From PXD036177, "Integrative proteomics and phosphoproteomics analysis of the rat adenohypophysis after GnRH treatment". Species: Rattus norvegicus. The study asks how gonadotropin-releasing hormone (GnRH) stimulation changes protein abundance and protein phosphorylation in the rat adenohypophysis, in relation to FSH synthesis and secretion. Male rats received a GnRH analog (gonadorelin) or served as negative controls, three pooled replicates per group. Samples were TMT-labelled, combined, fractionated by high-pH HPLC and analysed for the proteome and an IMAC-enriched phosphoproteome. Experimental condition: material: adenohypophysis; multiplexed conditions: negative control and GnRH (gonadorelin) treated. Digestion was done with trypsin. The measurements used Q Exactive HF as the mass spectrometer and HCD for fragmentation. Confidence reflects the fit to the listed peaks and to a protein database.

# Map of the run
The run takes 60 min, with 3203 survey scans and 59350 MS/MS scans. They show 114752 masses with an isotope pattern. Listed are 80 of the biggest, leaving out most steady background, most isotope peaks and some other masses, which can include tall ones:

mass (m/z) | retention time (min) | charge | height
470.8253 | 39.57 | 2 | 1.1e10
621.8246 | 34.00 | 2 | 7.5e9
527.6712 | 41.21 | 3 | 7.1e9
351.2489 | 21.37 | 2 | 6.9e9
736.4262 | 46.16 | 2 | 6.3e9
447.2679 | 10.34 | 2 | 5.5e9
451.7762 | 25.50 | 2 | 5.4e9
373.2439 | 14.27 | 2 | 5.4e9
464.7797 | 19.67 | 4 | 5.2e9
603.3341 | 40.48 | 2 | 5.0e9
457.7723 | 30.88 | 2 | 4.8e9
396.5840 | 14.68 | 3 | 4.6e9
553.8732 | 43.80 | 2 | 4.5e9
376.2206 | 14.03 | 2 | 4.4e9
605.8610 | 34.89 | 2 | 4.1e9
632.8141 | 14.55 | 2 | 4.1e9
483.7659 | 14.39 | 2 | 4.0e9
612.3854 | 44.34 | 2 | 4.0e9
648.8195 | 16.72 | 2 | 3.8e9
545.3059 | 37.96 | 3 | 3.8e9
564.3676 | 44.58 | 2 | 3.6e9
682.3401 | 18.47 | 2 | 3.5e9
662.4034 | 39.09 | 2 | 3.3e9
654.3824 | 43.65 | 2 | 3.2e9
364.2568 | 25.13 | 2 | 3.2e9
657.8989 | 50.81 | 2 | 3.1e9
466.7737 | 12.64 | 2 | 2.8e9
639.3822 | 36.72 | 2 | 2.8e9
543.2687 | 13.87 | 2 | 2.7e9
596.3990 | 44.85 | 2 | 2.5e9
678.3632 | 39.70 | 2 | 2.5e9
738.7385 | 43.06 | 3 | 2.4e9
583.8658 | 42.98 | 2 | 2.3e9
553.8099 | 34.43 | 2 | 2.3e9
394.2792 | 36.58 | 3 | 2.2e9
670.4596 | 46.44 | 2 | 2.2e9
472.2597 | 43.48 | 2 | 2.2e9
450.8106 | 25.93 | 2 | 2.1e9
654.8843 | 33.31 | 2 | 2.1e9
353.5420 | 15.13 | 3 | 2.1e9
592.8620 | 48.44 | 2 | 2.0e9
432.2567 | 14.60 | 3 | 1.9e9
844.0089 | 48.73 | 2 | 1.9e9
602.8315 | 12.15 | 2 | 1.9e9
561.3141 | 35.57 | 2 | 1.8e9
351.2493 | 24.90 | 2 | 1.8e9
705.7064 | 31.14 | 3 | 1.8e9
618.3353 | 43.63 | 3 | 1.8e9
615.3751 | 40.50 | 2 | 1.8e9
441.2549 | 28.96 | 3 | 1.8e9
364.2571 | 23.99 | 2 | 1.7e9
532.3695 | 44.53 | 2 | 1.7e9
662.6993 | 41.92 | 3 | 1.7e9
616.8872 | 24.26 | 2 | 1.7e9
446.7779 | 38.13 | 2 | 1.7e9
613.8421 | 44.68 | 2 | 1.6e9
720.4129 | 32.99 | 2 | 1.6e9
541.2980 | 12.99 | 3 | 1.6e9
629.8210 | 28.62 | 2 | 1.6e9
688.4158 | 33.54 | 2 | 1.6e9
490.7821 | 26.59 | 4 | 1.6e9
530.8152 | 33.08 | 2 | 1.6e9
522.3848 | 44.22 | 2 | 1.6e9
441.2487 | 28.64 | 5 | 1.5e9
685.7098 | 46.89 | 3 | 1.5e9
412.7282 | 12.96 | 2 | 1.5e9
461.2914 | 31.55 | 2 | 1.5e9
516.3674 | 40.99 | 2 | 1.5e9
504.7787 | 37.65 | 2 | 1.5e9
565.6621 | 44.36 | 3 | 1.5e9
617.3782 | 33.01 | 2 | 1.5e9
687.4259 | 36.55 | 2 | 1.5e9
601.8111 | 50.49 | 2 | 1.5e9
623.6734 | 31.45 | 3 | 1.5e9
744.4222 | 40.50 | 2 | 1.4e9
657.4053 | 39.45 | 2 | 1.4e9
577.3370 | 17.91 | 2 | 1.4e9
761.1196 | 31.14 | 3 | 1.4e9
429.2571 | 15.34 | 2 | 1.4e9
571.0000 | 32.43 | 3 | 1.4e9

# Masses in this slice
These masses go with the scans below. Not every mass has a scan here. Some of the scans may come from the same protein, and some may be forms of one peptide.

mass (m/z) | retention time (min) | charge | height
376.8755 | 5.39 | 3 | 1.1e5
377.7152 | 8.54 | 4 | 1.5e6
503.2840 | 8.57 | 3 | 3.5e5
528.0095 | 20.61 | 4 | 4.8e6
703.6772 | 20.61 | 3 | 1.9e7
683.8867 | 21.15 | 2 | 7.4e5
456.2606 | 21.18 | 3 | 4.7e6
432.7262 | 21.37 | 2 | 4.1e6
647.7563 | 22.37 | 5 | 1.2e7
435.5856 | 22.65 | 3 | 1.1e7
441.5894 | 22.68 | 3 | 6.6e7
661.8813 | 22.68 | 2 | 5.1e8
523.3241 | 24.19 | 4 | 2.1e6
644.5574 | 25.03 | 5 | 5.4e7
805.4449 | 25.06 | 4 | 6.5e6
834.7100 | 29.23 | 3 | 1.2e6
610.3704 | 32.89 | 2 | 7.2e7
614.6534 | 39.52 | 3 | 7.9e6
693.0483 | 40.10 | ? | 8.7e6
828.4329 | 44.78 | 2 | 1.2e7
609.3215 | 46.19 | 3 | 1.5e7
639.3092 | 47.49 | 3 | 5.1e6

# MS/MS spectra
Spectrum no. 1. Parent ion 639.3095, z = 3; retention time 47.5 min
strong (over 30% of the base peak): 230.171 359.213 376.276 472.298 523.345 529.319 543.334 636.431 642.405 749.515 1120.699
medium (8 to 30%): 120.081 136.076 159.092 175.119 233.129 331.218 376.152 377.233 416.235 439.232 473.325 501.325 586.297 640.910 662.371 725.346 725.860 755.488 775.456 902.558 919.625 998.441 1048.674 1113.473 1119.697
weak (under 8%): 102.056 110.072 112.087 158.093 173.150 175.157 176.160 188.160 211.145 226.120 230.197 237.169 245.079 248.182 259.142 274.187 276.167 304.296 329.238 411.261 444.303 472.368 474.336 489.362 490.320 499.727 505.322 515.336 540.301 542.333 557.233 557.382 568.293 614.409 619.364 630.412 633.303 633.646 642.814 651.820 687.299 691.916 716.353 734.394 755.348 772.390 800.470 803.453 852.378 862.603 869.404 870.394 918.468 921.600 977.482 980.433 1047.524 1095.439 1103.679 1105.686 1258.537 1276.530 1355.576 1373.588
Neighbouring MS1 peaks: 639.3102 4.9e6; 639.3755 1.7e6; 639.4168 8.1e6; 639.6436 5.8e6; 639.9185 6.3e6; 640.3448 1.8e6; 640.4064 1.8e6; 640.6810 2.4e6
Interpretation: [TMT6plex]-ELAPYDEN[Ammonia-loss]WFYTR
Reliability: probable
From: Small ribosomal subunit protein eS19 (Rps19, P17074)
Fragment ions: 175.119 y1, 276.167 y2, 439.232 y3, 586.297 y4, 772.390 y5, 869.404 y6, 998.441 y7, 499.727 y7(2+), 1113.473 y8, 557.233 y8(2+), 1276.530 y9, 1373.588 y10, 687.299 y10(2+), 359.213 b1, 472.298 b2, 543.334 b3, 803.453 b5, 918.468 b6, 1047.524 b7, 158.093 y1-NH3, 259.142 y2-NH3, 568.293 y4-H2O, 755.348 y5-NH3, 852.378 y6-NH3, 980.433 y7-H2O, 1095.439 y8-H2O, 1258.537 y9-H2O, 1355.576 y10-H2O, 331.218 a1, 444.303 a2, 515.336 a3, 775.456 a5, 633.303 parent-H2O(3+), 376.152 internal-PYD, 102.056 imm E, 112.087 imm R-NH3, 120.081 imm F, 136.076 imm Y, 159.092 imm W, 230.171 tag ion

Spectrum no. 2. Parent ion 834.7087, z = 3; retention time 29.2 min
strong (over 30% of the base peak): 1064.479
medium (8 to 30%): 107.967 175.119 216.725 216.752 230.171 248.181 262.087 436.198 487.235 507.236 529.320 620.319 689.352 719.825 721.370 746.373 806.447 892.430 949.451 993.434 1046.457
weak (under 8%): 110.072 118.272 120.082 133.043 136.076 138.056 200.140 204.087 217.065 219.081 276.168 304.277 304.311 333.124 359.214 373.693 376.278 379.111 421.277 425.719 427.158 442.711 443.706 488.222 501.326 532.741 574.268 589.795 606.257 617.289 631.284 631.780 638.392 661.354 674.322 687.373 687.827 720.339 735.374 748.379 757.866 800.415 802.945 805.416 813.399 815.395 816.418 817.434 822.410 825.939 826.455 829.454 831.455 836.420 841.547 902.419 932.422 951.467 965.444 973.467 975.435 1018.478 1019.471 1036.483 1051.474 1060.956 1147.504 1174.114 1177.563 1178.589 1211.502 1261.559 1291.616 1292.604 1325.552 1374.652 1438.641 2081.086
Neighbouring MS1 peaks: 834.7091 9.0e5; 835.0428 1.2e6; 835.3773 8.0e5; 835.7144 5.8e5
Interpretation: [TMT6plex]-EGIC[Carbamidomethyl]GSC[Carbamidomethyl]AM[Oxidation]NIN[Deamidated]GGNTLAC[Carbamidomethyl]TR
Reliability: confident
From: Succinate dehydrogenase [ubiquinone] iron-sulfur subunit, mitochondrial (Sdhb, P21913)
Fragment ions: 175.119 y1, 276.168 y2, 436.198 y3, 507.236 y4, 620.319 y5, 721.370 y6, 892.430 y8, 949.451 y9, 532.741 y10(2+), 1177.563 y11, 1291.616 y12, 719.825 y13(2+), 359.214 b1, 529.320 b3, 689.352 b4, 746.373 b5, 993.434 b7, 1064.479 b8, 1211.502 b9, 1325.552 b10, 1438.641 b11, 932.422 y9-NH3, 1374.652 y13-CH4SO, 687.827 y13-CH4SO(2+), 815.395 b6-H2O, 975.435 b7-H2O, 1046.457 b8-H2O, 1147.504 b9-CH4SO, 1261.559 b10-CH4SO, 501.326 a3, 661.354 a4, 965.444 a7, 1036.483 a8, 219.081 internal-AM[Oxidation], 262.087 internal-M[Oxidation]N, 333.124 internal-AM[Oxidation]N, 379.111 internal-C[Carbamidomethyl]AM[Oxidation], 133.043 imm C(cam), 230.171 tag ion

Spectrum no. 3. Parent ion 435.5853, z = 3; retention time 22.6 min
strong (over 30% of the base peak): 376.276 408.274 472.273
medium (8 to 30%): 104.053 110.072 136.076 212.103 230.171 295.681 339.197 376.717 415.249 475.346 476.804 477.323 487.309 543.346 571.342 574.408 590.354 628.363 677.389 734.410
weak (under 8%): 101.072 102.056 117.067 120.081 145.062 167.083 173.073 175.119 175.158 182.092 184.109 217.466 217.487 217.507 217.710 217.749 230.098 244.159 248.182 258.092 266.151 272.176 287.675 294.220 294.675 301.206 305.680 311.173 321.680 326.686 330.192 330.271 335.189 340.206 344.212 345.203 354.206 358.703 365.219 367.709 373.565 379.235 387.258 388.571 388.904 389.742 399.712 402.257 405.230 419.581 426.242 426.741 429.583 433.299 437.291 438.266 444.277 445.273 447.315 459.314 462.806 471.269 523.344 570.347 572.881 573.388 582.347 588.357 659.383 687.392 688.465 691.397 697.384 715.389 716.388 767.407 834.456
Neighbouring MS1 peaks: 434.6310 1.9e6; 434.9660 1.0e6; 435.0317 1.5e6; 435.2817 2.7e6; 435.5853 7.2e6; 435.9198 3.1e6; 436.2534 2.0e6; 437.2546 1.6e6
Interpretation: [TMT6plex]-GGAGVGSMT[Dehydrated]K[TMT6plex]
Reliability: likely
Other contenders: [TMT6plex]-GGAGVGS[Dehydrated]MTK[TMT6plex] - unlikely
Too few site-determining ions to place the modification firmly.
From: Small ribosomal subunit protein eS19 (Rps19, P17074), if the peptide is right
Fragment ions (top candidate): 376.276 y1, 459.314 y2, 590.354 y3, 295.681 y3(2+), 677.389 y4, 339.197 y4(2+), 734.410 y5, 367.709 y5(2+), 344.212 b2, 415.249 b3, 472.273 b4, 571.342 b5, 628.363 b6, 715.389 b7, 659.383 y4-H2O, 330.192 y4-H2O(2+), 358.703 y5-H2O(2+), 697.384 b7-H2O, 387.258 a3, 444.277 a4, 543.346 a5, 429.583 parent-H2O(3+), 117.067 internal-GS-CO, 145.062 internal-GS, 104.053 imm M, 230.171 tag ion

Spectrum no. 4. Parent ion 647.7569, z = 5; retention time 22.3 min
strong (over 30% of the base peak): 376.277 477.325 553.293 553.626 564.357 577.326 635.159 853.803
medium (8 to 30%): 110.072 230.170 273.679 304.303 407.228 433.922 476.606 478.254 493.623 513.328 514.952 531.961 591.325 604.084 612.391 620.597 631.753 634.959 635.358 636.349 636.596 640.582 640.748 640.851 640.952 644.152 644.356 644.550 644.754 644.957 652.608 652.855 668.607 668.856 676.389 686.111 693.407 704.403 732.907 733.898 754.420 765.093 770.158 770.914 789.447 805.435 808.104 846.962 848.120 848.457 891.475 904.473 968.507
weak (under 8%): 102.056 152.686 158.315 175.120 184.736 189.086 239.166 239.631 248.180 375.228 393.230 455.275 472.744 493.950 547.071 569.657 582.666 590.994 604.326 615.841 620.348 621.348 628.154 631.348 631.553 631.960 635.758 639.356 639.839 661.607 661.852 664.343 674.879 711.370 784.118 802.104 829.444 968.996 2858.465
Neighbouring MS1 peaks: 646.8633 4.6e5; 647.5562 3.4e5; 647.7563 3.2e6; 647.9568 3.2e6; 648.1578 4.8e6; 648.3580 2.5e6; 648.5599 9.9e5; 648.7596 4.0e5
Interpretation: [TMT6plex]-TM[Oxidation]VVHEK[TMT6plex]QDDLGK[TMT6plex]GGNEESTK[TMT6plex]
Reliability: confident
From: Superoxide dismutase [Cu-Zn] (Sod1, P07632)
Fragment ions: 376.277 y1, 477.325 y2, 239.166 y2(2+), 564.357 y3, 693.407 y4, 704.403 y9(2+), 732.907 y10(2+), 789.447 y11(2+), 846.962 y12(2+), 904.473 y13(2+), 968.507 y14(2+), 765.093 y15(3+), 808.104 y16(3+), 853.803 y17(3+), 478.254 b2, 577.326 b3, 676.389 b4, 407.228 b5(2+), 433.922 b7(3+), 476.606 b8(3+), 514.952 b9(3+), 829.444 b10(2+), 553.293 b10(3+), 590.994 b11(3+), 848.120 b17(3+), 273.679 y3-H2O(2+), 513.328 b3-CH4SO, 612.391 b4-CH4SO, 634.959 parent-CH4SO(5+), 644.152 parent-H2O(5+), 644.356 parent-NH3(5+), 189.086 internal-ST, 102.056 imm E, 110.072 imm H, 230.170 tag ion, 553.626 b10(3+) 13C, 591.325 b11(3+) 13C, 635.159 parent-CH4SO(5+) 13C, 635.358 parent-CH4SO(5+) 13C2, 848.457 b17(3+) 13C

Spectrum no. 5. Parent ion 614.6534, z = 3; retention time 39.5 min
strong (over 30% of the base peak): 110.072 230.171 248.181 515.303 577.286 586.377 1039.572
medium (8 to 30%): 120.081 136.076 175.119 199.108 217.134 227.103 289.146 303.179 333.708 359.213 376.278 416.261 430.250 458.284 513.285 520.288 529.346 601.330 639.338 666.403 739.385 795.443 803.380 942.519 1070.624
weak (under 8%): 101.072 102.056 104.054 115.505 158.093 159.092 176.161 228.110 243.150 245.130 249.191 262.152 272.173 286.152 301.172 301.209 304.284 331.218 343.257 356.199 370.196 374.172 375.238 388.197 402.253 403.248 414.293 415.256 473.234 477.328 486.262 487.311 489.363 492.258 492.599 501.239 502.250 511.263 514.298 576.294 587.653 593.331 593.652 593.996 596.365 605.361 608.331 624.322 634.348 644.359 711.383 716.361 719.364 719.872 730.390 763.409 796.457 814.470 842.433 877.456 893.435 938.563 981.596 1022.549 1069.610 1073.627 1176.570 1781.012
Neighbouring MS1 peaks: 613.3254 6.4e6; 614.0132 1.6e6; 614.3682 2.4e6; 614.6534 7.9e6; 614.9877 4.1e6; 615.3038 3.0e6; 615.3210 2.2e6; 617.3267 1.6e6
Interpretation: [TMT6plex]-EAM[Oxidation]PEPFEHLLQR
Reliability: confident
From: Isoform Gamma of Protachykinin-1 (Tac1, P06767-3) (or a close relative)
Fragment ions: 175.119 y1, 303.179 y2, 416.261 y3, 529.346 y4, 666.403 y5, 333.708 y5(2+), 795.443 y6, 942.519 y7, 1039.572 y8, 520.288 y8(2+), 359.213 b1, 430.250 b2, 577.286 b3, 803.380 b5, 158.093 y1-NH3, 286.152 y2-NH3, 1022.549 y8-NH3, 576.294 y9-NH3(2+), 513.285 b3-CH4SO, 739.385 b5-CH4SO, 331.218 a1, 402.253 a2, 374.172 internal-EPF, 101.072 imm Q, 102.056 imm E, 104.054 imm M, 110.072 imm H, 120.081 imm F, 230.171 tag ion

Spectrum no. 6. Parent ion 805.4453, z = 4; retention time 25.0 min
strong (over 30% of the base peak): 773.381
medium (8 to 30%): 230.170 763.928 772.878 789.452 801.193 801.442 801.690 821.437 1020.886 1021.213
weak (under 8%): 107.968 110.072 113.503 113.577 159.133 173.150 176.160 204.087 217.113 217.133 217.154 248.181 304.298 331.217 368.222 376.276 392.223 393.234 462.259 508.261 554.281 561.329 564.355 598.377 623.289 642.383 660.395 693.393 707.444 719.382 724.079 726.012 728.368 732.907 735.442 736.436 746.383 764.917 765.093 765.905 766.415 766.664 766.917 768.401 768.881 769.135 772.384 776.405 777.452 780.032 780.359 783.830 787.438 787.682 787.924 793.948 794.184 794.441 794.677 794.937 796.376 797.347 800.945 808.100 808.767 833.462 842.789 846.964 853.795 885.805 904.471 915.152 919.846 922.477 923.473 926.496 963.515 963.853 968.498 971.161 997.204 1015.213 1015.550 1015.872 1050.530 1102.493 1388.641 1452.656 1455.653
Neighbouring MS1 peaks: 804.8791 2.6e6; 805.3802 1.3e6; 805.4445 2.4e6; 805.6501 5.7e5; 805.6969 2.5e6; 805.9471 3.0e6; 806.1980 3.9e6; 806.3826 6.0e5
Relative to scan 4, this peptide measures about 16.00 Da lighter. Recurring here: scan 4's y10(2+), y11(2+), y12(2+), y13(2+), y14(2+), y15(3+), y16(3+) and y17(3+). Shifted by that mass, divided by the ion's charge: that scan's b2 to 462.259, b3 to 561.329, b4 to 660.395, b10(2+) to 821.437, b17(3+) to 842.789.
Interpretation: [TMT6plex]-TMVVHEK[TMT6plex]QDDLGK[TMT6plex]GGNEESTK[TMT6plex]
Reliability: confident
From: Superoxide dismutase [Cu-Zn] (Sod1, P07632)
Fragment ions: 376.276 y1, 564.355 y3, 693.393 y4, 1050.530 y8, 732.907 y10(2+), 789.452 y11(2+), 846.964 y12(2+), 904.471 y13(2+), 968.498 y14(2+), 765.093 y15(3+), 808.100 y16(3+), 853.795 y17(3+), 919.846 y19(3+), 963.515 y20(3+), 331.217 b1, 462.259 b2, 561.329 b3, 660.395 b4, 926.496 b6, 642.383 b7(2+), 763.928 b9(2+), 821.437 b10(2+), 842.789 b17(3+), 885.805 b18(3+), 800.945 parent-H2O(4+), 801.193 parent-NH3(4+), 110.072 imm H, 230.170 tag ion, 801.442 parent-NH3(4+) 13C, 801.690 parent-NH3(4+) 13C2, 963.853 y20(3+) 13C

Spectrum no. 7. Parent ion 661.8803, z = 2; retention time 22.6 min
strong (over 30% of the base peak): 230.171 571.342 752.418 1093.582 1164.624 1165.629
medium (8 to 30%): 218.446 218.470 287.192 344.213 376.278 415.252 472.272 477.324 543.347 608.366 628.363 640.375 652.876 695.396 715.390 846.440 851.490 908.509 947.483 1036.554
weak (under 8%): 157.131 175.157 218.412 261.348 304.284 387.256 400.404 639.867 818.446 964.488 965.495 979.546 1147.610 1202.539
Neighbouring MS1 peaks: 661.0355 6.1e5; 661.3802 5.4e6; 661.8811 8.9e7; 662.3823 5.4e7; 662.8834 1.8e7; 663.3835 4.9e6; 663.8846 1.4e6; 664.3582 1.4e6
Interpretation: [TMT6plex]-GGAGVGSMTK[TMT6plex]
Reliability: confident
From: Small ribosomal subunit protein eS19 (Rps19, P17074)
Fragment ions: 376.278 y1, 477.324 y2, 608.366 y3, 695.396 y4, 752.418 y5, 851.490 y6, 908.509 y7, 979.546 y8, 287.192 b1, 344.213 b2, 415.252 b3, 472.272 b4, 571.342 b5, 628.363 b6, 715.390 b7, 846.440 b8, 947.483 b9, 387.256 a3, 543.347 a5, 818.446 a8, 652.876 parent-H2O(2+), 230.171 tag ion

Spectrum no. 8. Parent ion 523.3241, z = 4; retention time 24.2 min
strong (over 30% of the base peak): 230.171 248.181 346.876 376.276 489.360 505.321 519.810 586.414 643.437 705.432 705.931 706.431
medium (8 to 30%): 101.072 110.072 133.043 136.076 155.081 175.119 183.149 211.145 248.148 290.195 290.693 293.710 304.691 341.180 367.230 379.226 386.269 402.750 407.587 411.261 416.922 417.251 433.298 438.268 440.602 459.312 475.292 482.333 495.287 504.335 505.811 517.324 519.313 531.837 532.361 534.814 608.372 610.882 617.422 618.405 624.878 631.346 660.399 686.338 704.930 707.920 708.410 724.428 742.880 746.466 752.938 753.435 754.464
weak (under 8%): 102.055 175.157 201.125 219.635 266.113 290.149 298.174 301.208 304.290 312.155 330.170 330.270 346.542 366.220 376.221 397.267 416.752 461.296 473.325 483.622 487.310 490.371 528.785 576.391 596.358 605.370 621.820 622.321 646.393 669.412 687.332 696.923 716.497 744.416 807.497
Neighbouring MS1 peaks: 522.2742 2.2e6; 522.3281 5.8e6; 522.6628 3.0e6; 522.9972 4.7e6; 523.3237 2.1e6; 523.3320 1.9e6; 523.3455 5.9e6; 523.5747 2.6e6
Interpretation: [TMT6plex]-AHENK[TMT6plex]PLAQGPLK[TMT6plex]
Reliability: confident
From: 5'-nucleotidase, cytosolic IA (Nt5c1a, A0A8I5ZYY7)
Fragment ions: 376.276 y1, 489.360 y2, 586.414 y3, 293.710 y3(2+), 643.437 y4, 301.208 b1, 438.268 b2, 219.635 b2(2+), 341.180 b4(2+), 519.810 b5(2+), 346.876 b5(3+), 379.226 b6(3+), 624.878 b7(2+), 416.922 b7(3+), 660.399 b8(2+), 440.602 b8(3+), 724.428 b9(2+), 752.938 b10(2+), 754.464 y5-NH3, 101.072 imm Q, 102.055 imm E, 110.072 imm H, 230.171 tag ion, 753.435 b10(2+) 13C

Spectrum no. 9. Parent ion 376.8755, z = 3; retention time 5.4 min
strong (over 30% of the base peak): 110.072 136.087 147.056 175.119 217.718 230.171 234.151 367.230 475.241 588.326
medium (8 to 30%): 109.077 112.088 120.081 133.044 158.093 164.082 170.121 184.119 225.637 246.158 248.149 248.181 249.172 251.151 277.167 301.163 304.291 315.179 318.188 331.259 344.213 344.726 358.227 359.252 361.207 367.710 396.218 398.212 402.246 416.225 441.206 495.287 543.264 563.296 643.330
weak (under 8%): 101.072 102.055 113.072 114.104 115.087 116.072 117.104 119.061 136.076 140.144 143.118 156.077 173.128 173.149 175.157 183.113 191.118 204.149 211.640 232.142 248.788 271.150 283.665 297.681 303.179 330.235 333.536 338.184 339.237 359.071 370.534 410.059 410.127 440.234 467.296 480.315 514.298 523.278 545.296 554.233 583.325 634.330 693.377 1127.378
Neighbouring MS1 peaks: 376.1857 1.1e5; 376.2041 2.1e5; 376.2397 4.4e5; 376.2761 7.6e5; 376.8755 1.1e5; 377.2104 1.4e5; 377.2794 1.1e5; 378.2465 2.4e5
Interpretation: no confident match

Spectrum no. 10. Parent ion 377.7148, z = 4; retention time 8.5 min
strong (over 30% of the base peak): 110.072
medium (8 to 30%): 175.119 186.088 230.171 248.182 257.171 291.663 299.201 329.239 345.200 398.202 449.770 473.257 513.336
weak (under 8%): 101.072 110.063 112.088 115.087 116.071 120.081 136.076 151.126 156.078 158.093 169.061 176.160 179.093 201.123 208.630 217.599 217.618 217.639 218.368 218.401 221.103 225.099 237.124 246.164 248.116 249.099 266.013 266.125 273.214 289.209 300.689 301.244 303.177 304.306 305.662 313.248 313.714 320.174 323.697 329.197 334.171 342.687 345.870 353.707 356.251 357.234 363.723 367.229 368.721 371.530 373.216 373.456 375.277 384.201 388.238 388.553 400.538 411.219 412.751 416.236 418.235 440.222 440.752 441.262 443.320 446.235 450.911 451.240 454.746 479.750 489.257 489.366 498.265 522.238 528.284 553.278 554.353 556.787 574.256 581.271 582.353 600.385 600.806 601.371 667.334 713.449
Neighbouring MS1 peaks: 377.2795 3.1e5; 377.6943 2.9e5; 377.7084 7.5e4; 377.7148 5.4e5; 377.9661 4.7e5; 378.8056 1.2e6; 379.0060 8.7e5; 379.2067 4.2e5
Interpretation: [TMT6plex]-DAGHGQISHK[TMT6plex]
Reliability: confident
From: Isoform Gamma of Protachykinin-1 (Tac1, P06767-3)
Fragment ions: 513.336 y2, 257.171 y2(2+), 300.689 y3(2+), 713.449 y4, 357.234 y4(2+), 449.770 y6(2+), 345.870 y7(3+), 388.553 y9(3+), 345.200 b1, 416.236 b2, 473.257 b3, 305.662 b4(2+), 667.334 b5, 334.171 b5(2+), 398.202 b6(2+), 454.746 b7(2+), 498.265 b8(2+), 582.353 y3-H2O, 412.751 y5-NH3(2+), 441.262 y6-NH3(2+), 446.235 b7-NH3(2+), 489.257 b8-H2O(2+), 388.238 a2, 373.216 parent-H2O(4+), 373.456 parent-NH3(4+), 158.093 internal-GQ-CO, 186.088 internal-GQ, 201.123 internal-IS, 225.099 internal-SH, 266.125 internal-AGH, 101.072 imm Q, 110.072 imm H, 230.171 tag ion

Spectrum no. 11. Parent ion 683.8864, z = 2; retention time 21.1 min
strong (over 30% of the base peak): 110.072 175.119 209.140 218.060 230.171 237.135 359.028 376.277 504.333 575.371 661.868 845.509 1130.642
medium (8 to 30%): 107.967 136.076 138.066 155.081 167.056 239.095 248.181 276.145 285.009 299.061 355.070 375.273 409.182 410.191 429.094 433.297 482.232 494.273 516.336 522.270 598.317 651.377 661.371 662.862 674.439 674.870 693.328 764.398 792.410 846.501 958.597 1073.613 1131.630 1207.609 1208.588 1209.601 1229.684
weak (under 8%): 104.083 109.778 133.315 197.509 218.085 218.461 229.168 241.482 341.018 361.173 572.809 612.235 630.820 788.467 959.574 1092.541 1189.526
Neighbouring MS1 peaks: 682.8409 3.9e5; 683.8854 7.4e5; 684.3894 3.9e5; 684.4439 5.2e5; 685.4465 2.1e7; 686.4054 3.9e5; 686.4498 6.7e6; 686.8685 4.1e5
Interpretation: HVGDLGNVAAGK[TMT6plex]
Reliability: confident
From: Superoxide dismutase [Cu-Zn] (Sod1, P07632)
Fragment ions: 376.277 y1, 433.297 y2, 504.333 y3, 575.371 y4, 674.439 y5, 788.467 y6, 845.509 y7, 958.597 y8, 1073.613 y9, 1130.642 y10, 1229.684 y11, 237.135 b2, 409.182 b4, 522.270 b5, 693.328 b7, 792.410 b8, 276.145 b3-H2O, 209.140 a2, 494.273 a5, 674.870 parent-H2O(2+), 110.072 imm H, 230.171 tag ion

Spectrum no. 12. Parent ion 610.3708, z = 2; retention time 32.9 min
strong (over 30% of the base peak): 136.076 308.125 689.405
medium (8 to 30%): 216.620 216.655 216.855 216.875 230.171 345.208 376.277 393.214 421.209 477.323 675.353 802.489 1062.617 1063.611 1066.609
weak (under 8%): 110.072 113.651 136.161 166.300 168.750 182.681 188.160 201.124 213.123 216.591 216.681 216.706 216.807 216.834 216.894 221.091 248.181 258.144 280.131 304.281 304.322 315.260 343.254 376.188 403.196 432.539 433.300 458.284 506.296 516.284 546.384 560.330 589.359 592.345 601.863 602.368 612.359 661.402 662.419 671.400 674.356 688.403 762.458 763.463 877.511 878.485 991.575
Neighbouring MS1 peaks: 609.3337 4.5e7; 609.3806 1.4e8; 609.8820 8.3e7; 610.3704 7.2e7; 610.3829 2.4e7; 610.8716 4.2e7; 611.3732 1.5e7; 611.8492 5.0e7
Interpretation: [TMT6plex]-IDTDLGK[TMT6plex]
Reliability: probable
From: Succinate dehydrogenase [ubiquinone] iron-sulfur subunit, mitochondrial (Sdhb, P21913)
Fragment ions: 376.277 y1, 433.300 y2, 546.384 y3, 661.402 y4, 762.458 y5, 343.254 b1, 458.284 b2, 674.356 b4, 315.260 a1, 601.863 parent-NH3(2+), 230.171 tag ion, 602.368 parent-NH3(2+) 13C

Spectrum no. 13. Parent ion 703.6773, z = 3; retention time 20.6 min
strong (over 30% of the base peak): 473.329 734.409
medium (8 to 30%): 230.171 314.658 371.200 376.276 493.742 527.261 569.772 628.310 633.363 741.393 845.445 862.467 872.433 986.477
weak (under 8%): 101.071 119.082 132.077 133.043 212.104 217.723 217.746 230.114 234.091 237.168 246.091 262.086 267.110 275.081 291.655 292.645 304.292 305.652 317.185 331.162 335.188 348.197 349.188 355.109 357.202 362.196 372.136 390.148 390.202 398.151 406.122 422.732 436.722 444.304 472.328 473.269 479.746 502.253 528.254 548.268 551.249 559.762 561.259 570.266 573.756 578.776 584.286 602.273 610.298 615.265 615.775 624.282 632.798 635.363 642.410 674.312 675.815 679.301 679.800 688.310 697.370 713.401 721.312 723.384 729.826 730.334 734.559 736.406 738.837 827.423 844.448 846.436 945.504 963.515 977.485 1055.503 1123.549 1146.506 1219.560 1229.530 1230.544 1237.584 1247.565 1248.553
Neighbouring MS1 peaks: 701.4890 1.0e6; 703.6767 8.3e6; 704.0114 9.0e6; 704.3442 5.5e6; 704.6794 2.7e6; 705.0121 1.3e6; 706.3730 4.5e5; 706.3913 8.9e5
Interpretation: [TMT6plex]-C[Carbamidomethyl]HTIMNC[Carbamidomethyl]TQTC[Carbamidomethyl]PK[TMT6plex]
Reliability: confident
From: Succinate dehydrogenase [ubiquinone] iron-sulfur subunit, mitochondrial (Sdhb, P21913)
Fragment ions: 376.276 y1, 473.329 y2, 237.168 y2(2+), 633.363 y3, 317.185 y3(2+), 734.409 y4, 862.467 y5, 963.515 y6, 1123.549 y7, 1237.584 y8, 390.202 b1, 527.261 b2, 628.310 b3, 314.658 b3(2+), 741.393 b4, 371.200 b4(2+), 872.433 b5, 436.722 b5(2+), 986.477 b6, 493.742 b6(2+), 1146.506 b7, 573.756 b7(2+), 1247.565 b8, 624.282 b8(2+), 688.310 b9(2+), 738.837 b10(2+), 845.445 y5-NH3, 422.732 y5-H2O(2+), 945.504 y6-H2O, 675.815 y9-H2O(2+), 610.298 b3-H2O, 305.652 b3-H2O(2+), 723.384 b4-H2O, 362.196 b4-H2O(2+), 679.301 b9-H2O(2+), 679.800 b9-NH3(2+), 729.826 b10-H2O(2+), 713.401 a4, 1219.560 a8, 212.104 internal-TQ-H2O, 230.114 internal-TQ, 234.091 internal-C[Carbamidomethyl]T-CO, 246.091 internal-MN, 262.086 internal-C[Carbamidomethyl]T, 275.081 internal-NC[Carbamidomethyl], 331.162 internal-TQT, 372.136 internal-C[Carbamidomethyl]TQ-H2O, 390.148 internal-C[Carbamidomethyl]TQ, 406.122 internal-MNC[Carbamidomethyl], 101.071 imm Q, 133.043 imm C(cam), 230.171 tag ion, 730.334 b10-H2O(2+) 13C

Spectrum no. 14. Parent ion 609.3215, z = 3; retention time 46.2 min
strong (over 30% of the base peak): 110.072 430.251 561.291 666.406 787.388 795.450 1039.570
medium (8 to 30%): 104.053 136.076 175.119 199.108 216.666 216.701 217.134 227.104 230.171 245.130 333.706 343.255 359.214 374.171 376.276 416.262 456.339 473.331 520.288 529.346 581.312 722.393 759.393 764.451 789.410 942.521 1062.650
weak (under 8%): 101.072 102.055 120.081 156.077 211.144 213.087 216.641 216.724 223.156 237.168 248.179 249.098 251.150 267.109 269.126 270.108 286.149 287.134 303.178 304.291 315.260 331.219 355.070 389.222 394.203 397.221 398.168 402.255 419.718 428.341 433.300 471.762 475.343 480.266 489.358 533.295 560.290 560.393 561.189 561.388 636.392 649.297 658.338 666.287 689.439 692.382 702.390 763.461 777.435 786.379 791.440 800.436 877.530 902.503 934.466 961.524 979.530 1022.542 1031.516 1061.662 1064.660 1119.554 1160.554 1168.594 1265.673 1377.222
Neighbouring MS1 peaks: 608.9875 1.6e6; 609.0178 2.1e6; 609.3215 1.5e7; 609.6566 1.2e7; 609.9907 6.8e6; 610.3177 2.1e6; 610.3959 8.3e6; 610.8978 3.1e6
Relative to scan 5, the neutral mass is about 16.00 Da lighter. Recurring here: scan 5's y3, y4, y5, y5(2+), y6, y7, y8 and y8(2+). Moved by the same mass: that scan's b3 to 561.291, b5 to 787.388.
Interpretation: [TMT6plex]-EAMPEPFEHLLQR
Reliability: confident
From: Isoform Gamma of Protachykinin-1 (Tac1, P06767-3) (or a close relative)
Fragment ions: 175.119 y1, 303.178 y2, 416.262 y3, 529.346 y4, 666.406 y5, 333.706 y5(2+), 795.450 y6, 942.521 y7, 471.762 y7(2+), 1039.570 y8, 520.288 y8(2+), 1265.673 y10, 359.214 b1, 430.251 b2, 561.291 b3, 658.338 b4, 787.388 b5, 1031.516 b7, 1160.554 b8, 286.149 y2-NH3, 777.435 y6-H2O, 389.222 y6-H2O(2+), 1022.542 y8-NH3, 331.219 a1, 402.255 a2, 533.295 a3, 759.393 a5, 199.108 internal-PE-CO, 217.134 internal-PF-CO, 223.156 internal-HL-CO, 227.104 internal-PE, 245.130 internal-PF, 249.098 internal-EH-H2O, 251.150 internal-HL, 267.109 internal-EH, 374.171 internal-EPF, 101.072 imm Q, 102.055 imm E, 104.053 imm M, 110.072 imm H, 120.081 imm F, 230.171 tag ion

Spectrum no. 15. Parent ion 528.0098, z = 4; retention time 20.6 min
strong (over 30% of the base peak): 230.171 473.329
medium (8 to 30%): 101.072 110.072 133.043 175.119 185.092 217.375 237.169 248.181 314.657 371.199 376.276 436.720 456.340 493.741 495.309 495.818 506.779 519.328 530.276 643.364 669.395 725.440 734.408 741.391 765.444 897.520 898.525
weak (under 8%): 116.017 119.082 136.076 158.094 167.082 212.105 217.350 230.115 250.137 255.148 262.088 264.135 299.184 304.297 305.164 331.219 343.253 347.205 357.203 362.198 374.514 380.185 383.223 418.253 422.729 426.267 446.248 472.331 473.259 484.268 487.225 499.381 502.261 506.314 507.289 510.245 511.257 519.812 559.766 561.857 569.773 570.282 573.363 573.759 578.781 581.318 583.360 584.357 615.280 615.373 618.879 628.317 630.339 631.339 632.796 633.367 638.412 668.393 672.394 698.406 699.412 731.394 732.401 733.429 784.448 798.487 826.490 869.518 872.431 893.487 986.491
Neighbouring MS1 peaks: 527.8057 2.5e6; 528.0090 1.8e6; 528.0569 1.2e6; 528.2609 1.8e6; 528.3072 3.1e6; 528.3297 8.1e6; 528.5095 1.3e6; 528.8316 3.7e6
The same neutral mass as scan 13, in a different charge state and at about the same time. The peaks in common include scan 13's b5(2+), b6(2+), b7(2+), y1, y2, y2(2+), y3 and y4.
Interpretation: [TMT6plex]-C[Carbamidomethyl]HTIMNC[Carbamidomethyl]TQTC[Carbamidomethyl]PK[TMT6plex]
Reliability: confident
From: Succinate dehydrogenase [ubiquinone] iron-sulfur subunit, mitochondrial (Sdhb, P21913)
Fragment ions: 376.276 y1, 473.329 y2, 237.169 y2(2+), 633.367 y3, 734.408 y4, 264.135 b2(2+), 628.317 b3, 314.657 b3(2+), 741.391 b4, 371.199 b4(2+), 872.431 b5, 436.720 b5(2+), 493.741 b6(2+), 573.759 b7(2+), 422.729 y5-H2O(2+), 473.259 y6-H2O(2+), 362.198 b4-H2O(2+), 615.280 b8-H2O(2+), 101.072 imm Q, 110.072 imm H, 133.043 imm C(cam), 230.171 tag ion

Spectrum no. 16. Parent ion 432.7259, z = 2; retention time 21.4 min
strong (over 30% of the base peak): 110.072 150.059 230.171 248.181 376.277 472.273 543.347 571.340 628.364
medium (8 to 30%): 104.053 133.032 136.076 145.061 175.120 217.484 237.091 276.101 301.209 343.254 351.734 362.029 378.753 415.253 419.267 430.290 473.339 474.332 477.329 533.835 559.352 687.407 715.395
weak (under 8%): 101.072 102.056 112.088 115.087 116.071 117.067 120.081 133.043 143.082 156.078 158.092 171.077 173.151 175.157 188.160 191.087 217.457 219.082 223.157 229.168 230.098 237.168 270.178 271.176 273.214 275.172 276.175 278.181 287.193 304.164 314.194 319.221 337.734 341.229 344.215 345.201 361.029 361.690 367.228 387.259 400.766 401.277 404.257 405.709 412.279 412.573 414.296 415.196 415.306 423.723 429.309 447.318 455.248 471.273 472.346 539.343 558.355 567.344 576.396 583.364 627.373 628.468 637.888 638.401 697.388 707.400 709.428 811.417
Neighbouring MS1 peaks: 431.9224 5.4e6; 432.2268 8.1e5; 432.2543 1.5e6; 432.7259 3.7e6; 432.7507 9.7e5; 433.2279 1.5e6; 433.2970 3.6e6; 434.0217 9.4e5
Compared with scan 7, this peptide measures about 458.31 Da lighter. The peaks in common include that scan's b1, b2, b3, b4, b5, b6 and b7. Moved by the same mass: scan 7's y3 to 150.059 (y1 here), y4 to 237.091 (y2 here).
Interpretation: [TMT6plex]-GGAGVGSM
Reliability: confident
From: Small ribosomal subunit protein eS19 (Rps19, P17074)
Fragment ions: 150.059 y1, 237.091 y2, 287.193 b1, 344.215 b2, 415.253 b3, 472.273 b4, 571.340 b5, 628.364 b6, 715.395 b7, 219.082 y2-H2O, 276.101 y3-H2O, 697.388 b7-H2O, 387.259 a3, 543.347 a5, 423.723 parent-H2O(2+), 104.053 imm M, 230.171 tag ion

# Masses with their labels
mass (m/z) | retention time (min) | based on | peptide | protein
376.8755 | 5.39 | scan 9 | unlabelled | -
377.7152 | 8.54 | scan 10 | [TMT6plex]-DAGHGQISHK[TMT6plex] | Tac1
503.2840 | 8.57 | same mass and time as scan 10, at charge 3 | [TMT6plex]-DAGHGQISHK[TMT6plex] | Tac1
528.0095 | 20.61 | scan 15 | [TMT6plex]-C[Carbamidomethyl]HTIMNC[Carbamidomethyl]TQTC[Carbamidomethyl]PK[TMT6plex] | Sdhb
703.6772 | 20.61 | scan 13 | [TMT6plex]-C[Carbamidomethyl]HTIMNC[Carbamidomethyl]TQTC[Carbamidomethyl]PK[TMT6plex] | Sdhb
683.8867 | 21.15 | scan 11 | HVGDLGNVAAGK[TMT6plex] | Sod1
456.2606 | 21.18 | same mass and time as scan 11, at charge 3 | HVGDLGNVAAGK[TMT6plex] | Sod1
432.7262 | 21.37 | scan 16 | [TMT6plex]-GGAGVGSM | Rps19
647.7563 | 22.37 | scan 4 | [TMT6plex]-TM[Oxidation]VVHEK[TMT6plex]QDDLGK[TMT6plex]GGNEESTK[TMT6plex] | Sod1
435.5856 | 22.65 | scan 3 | [TMT6plex]-GGAGVGSMT[Dehydrated]K[TMT6plex] (uncertain) | Rps19, if the peptide is right
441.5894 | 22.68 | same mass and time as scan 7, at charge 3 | [TMT6plex]-GGAGVGSMTK[TMT6plex] | Rps19
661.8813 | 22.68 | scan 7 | [TMT6plex]-GGAGVGSMTK[TMT6plex] | Rps19
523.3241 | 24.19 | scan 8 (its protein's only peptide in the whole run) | [TMT6plex]-AHENK[TMT6plex]PLAQGPLK[TMT6plex] | Nt5c1a (rests on one peptide)
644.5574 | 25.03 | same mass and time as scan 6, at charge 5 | [TMT6plex]-TMVVHEK[TMT6plex]QDDLGK[TMT6plex]GGNEESTK[TMT6plex] | Sod1
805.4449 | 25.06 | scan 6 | [TMT6plex]-TMVVHEK[TMT6plex]QDDLGK[TMT6plex]GGNEESTK[TMT6plex] | Sod1
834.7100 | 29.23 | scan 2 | [TMT6plex]-EGIC[Carbamidomethyl]GSC[Carbamidomethyl]AM[Oxidation]NIN[Deamidated]GGNTLAC[Carbamidomethyl]TR | Sdhb
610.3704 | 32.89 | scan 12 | [TMT6plex]-IDTDLGK[TMT6plex] | Sdhb
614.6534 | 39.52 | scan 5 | [TMT6plex]-EAM[Oxidation]PEPFEHLLQR | Tac1 (or a close relative)
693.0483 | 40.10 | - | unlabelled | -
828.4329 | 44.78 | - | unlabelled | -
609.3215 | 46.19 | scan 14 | [TMT6plex]-EAMPEPFEHLLQR | Tac1 (or a close relative)
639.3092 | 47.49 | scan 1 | [TMT6plex]-ELAPYDEN[Ammonia-loss]WFYTR | Rps19

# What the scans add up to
- Scans 1, 7 and 16: 3 peptides of Small ribosomal subunit protein eS19 (Rps19, P17074). These scans cover residues 44-56 and 68-77 of its 145 residues. Scan 3 may belong here too.
- Scans 2, 12, 13 and 15: 3 peptides of Succinate dehydrogenase [ubiquinone] iron-sulfur subunit, mitochondrial (Sdhb, P21913). These scans cover residues 97-117, 119-125 and 245-257 of its 282 residues.
- Scans 4, 6 and 11: 2 peptides of Superoxide dismutase [Cu-Zn] (Sod1, P07632). These scans cover residues 81-92 and 117-137 of its 154 residues.
- Scans 5, 10 and 14: 2 peptides of Isoform Gamma of Protachykinin-1 (Tac1, P06767-3). These scans cover residues 42-54 and 72-81 of its 115 residues. 1 of the peptides could also come from a close relative.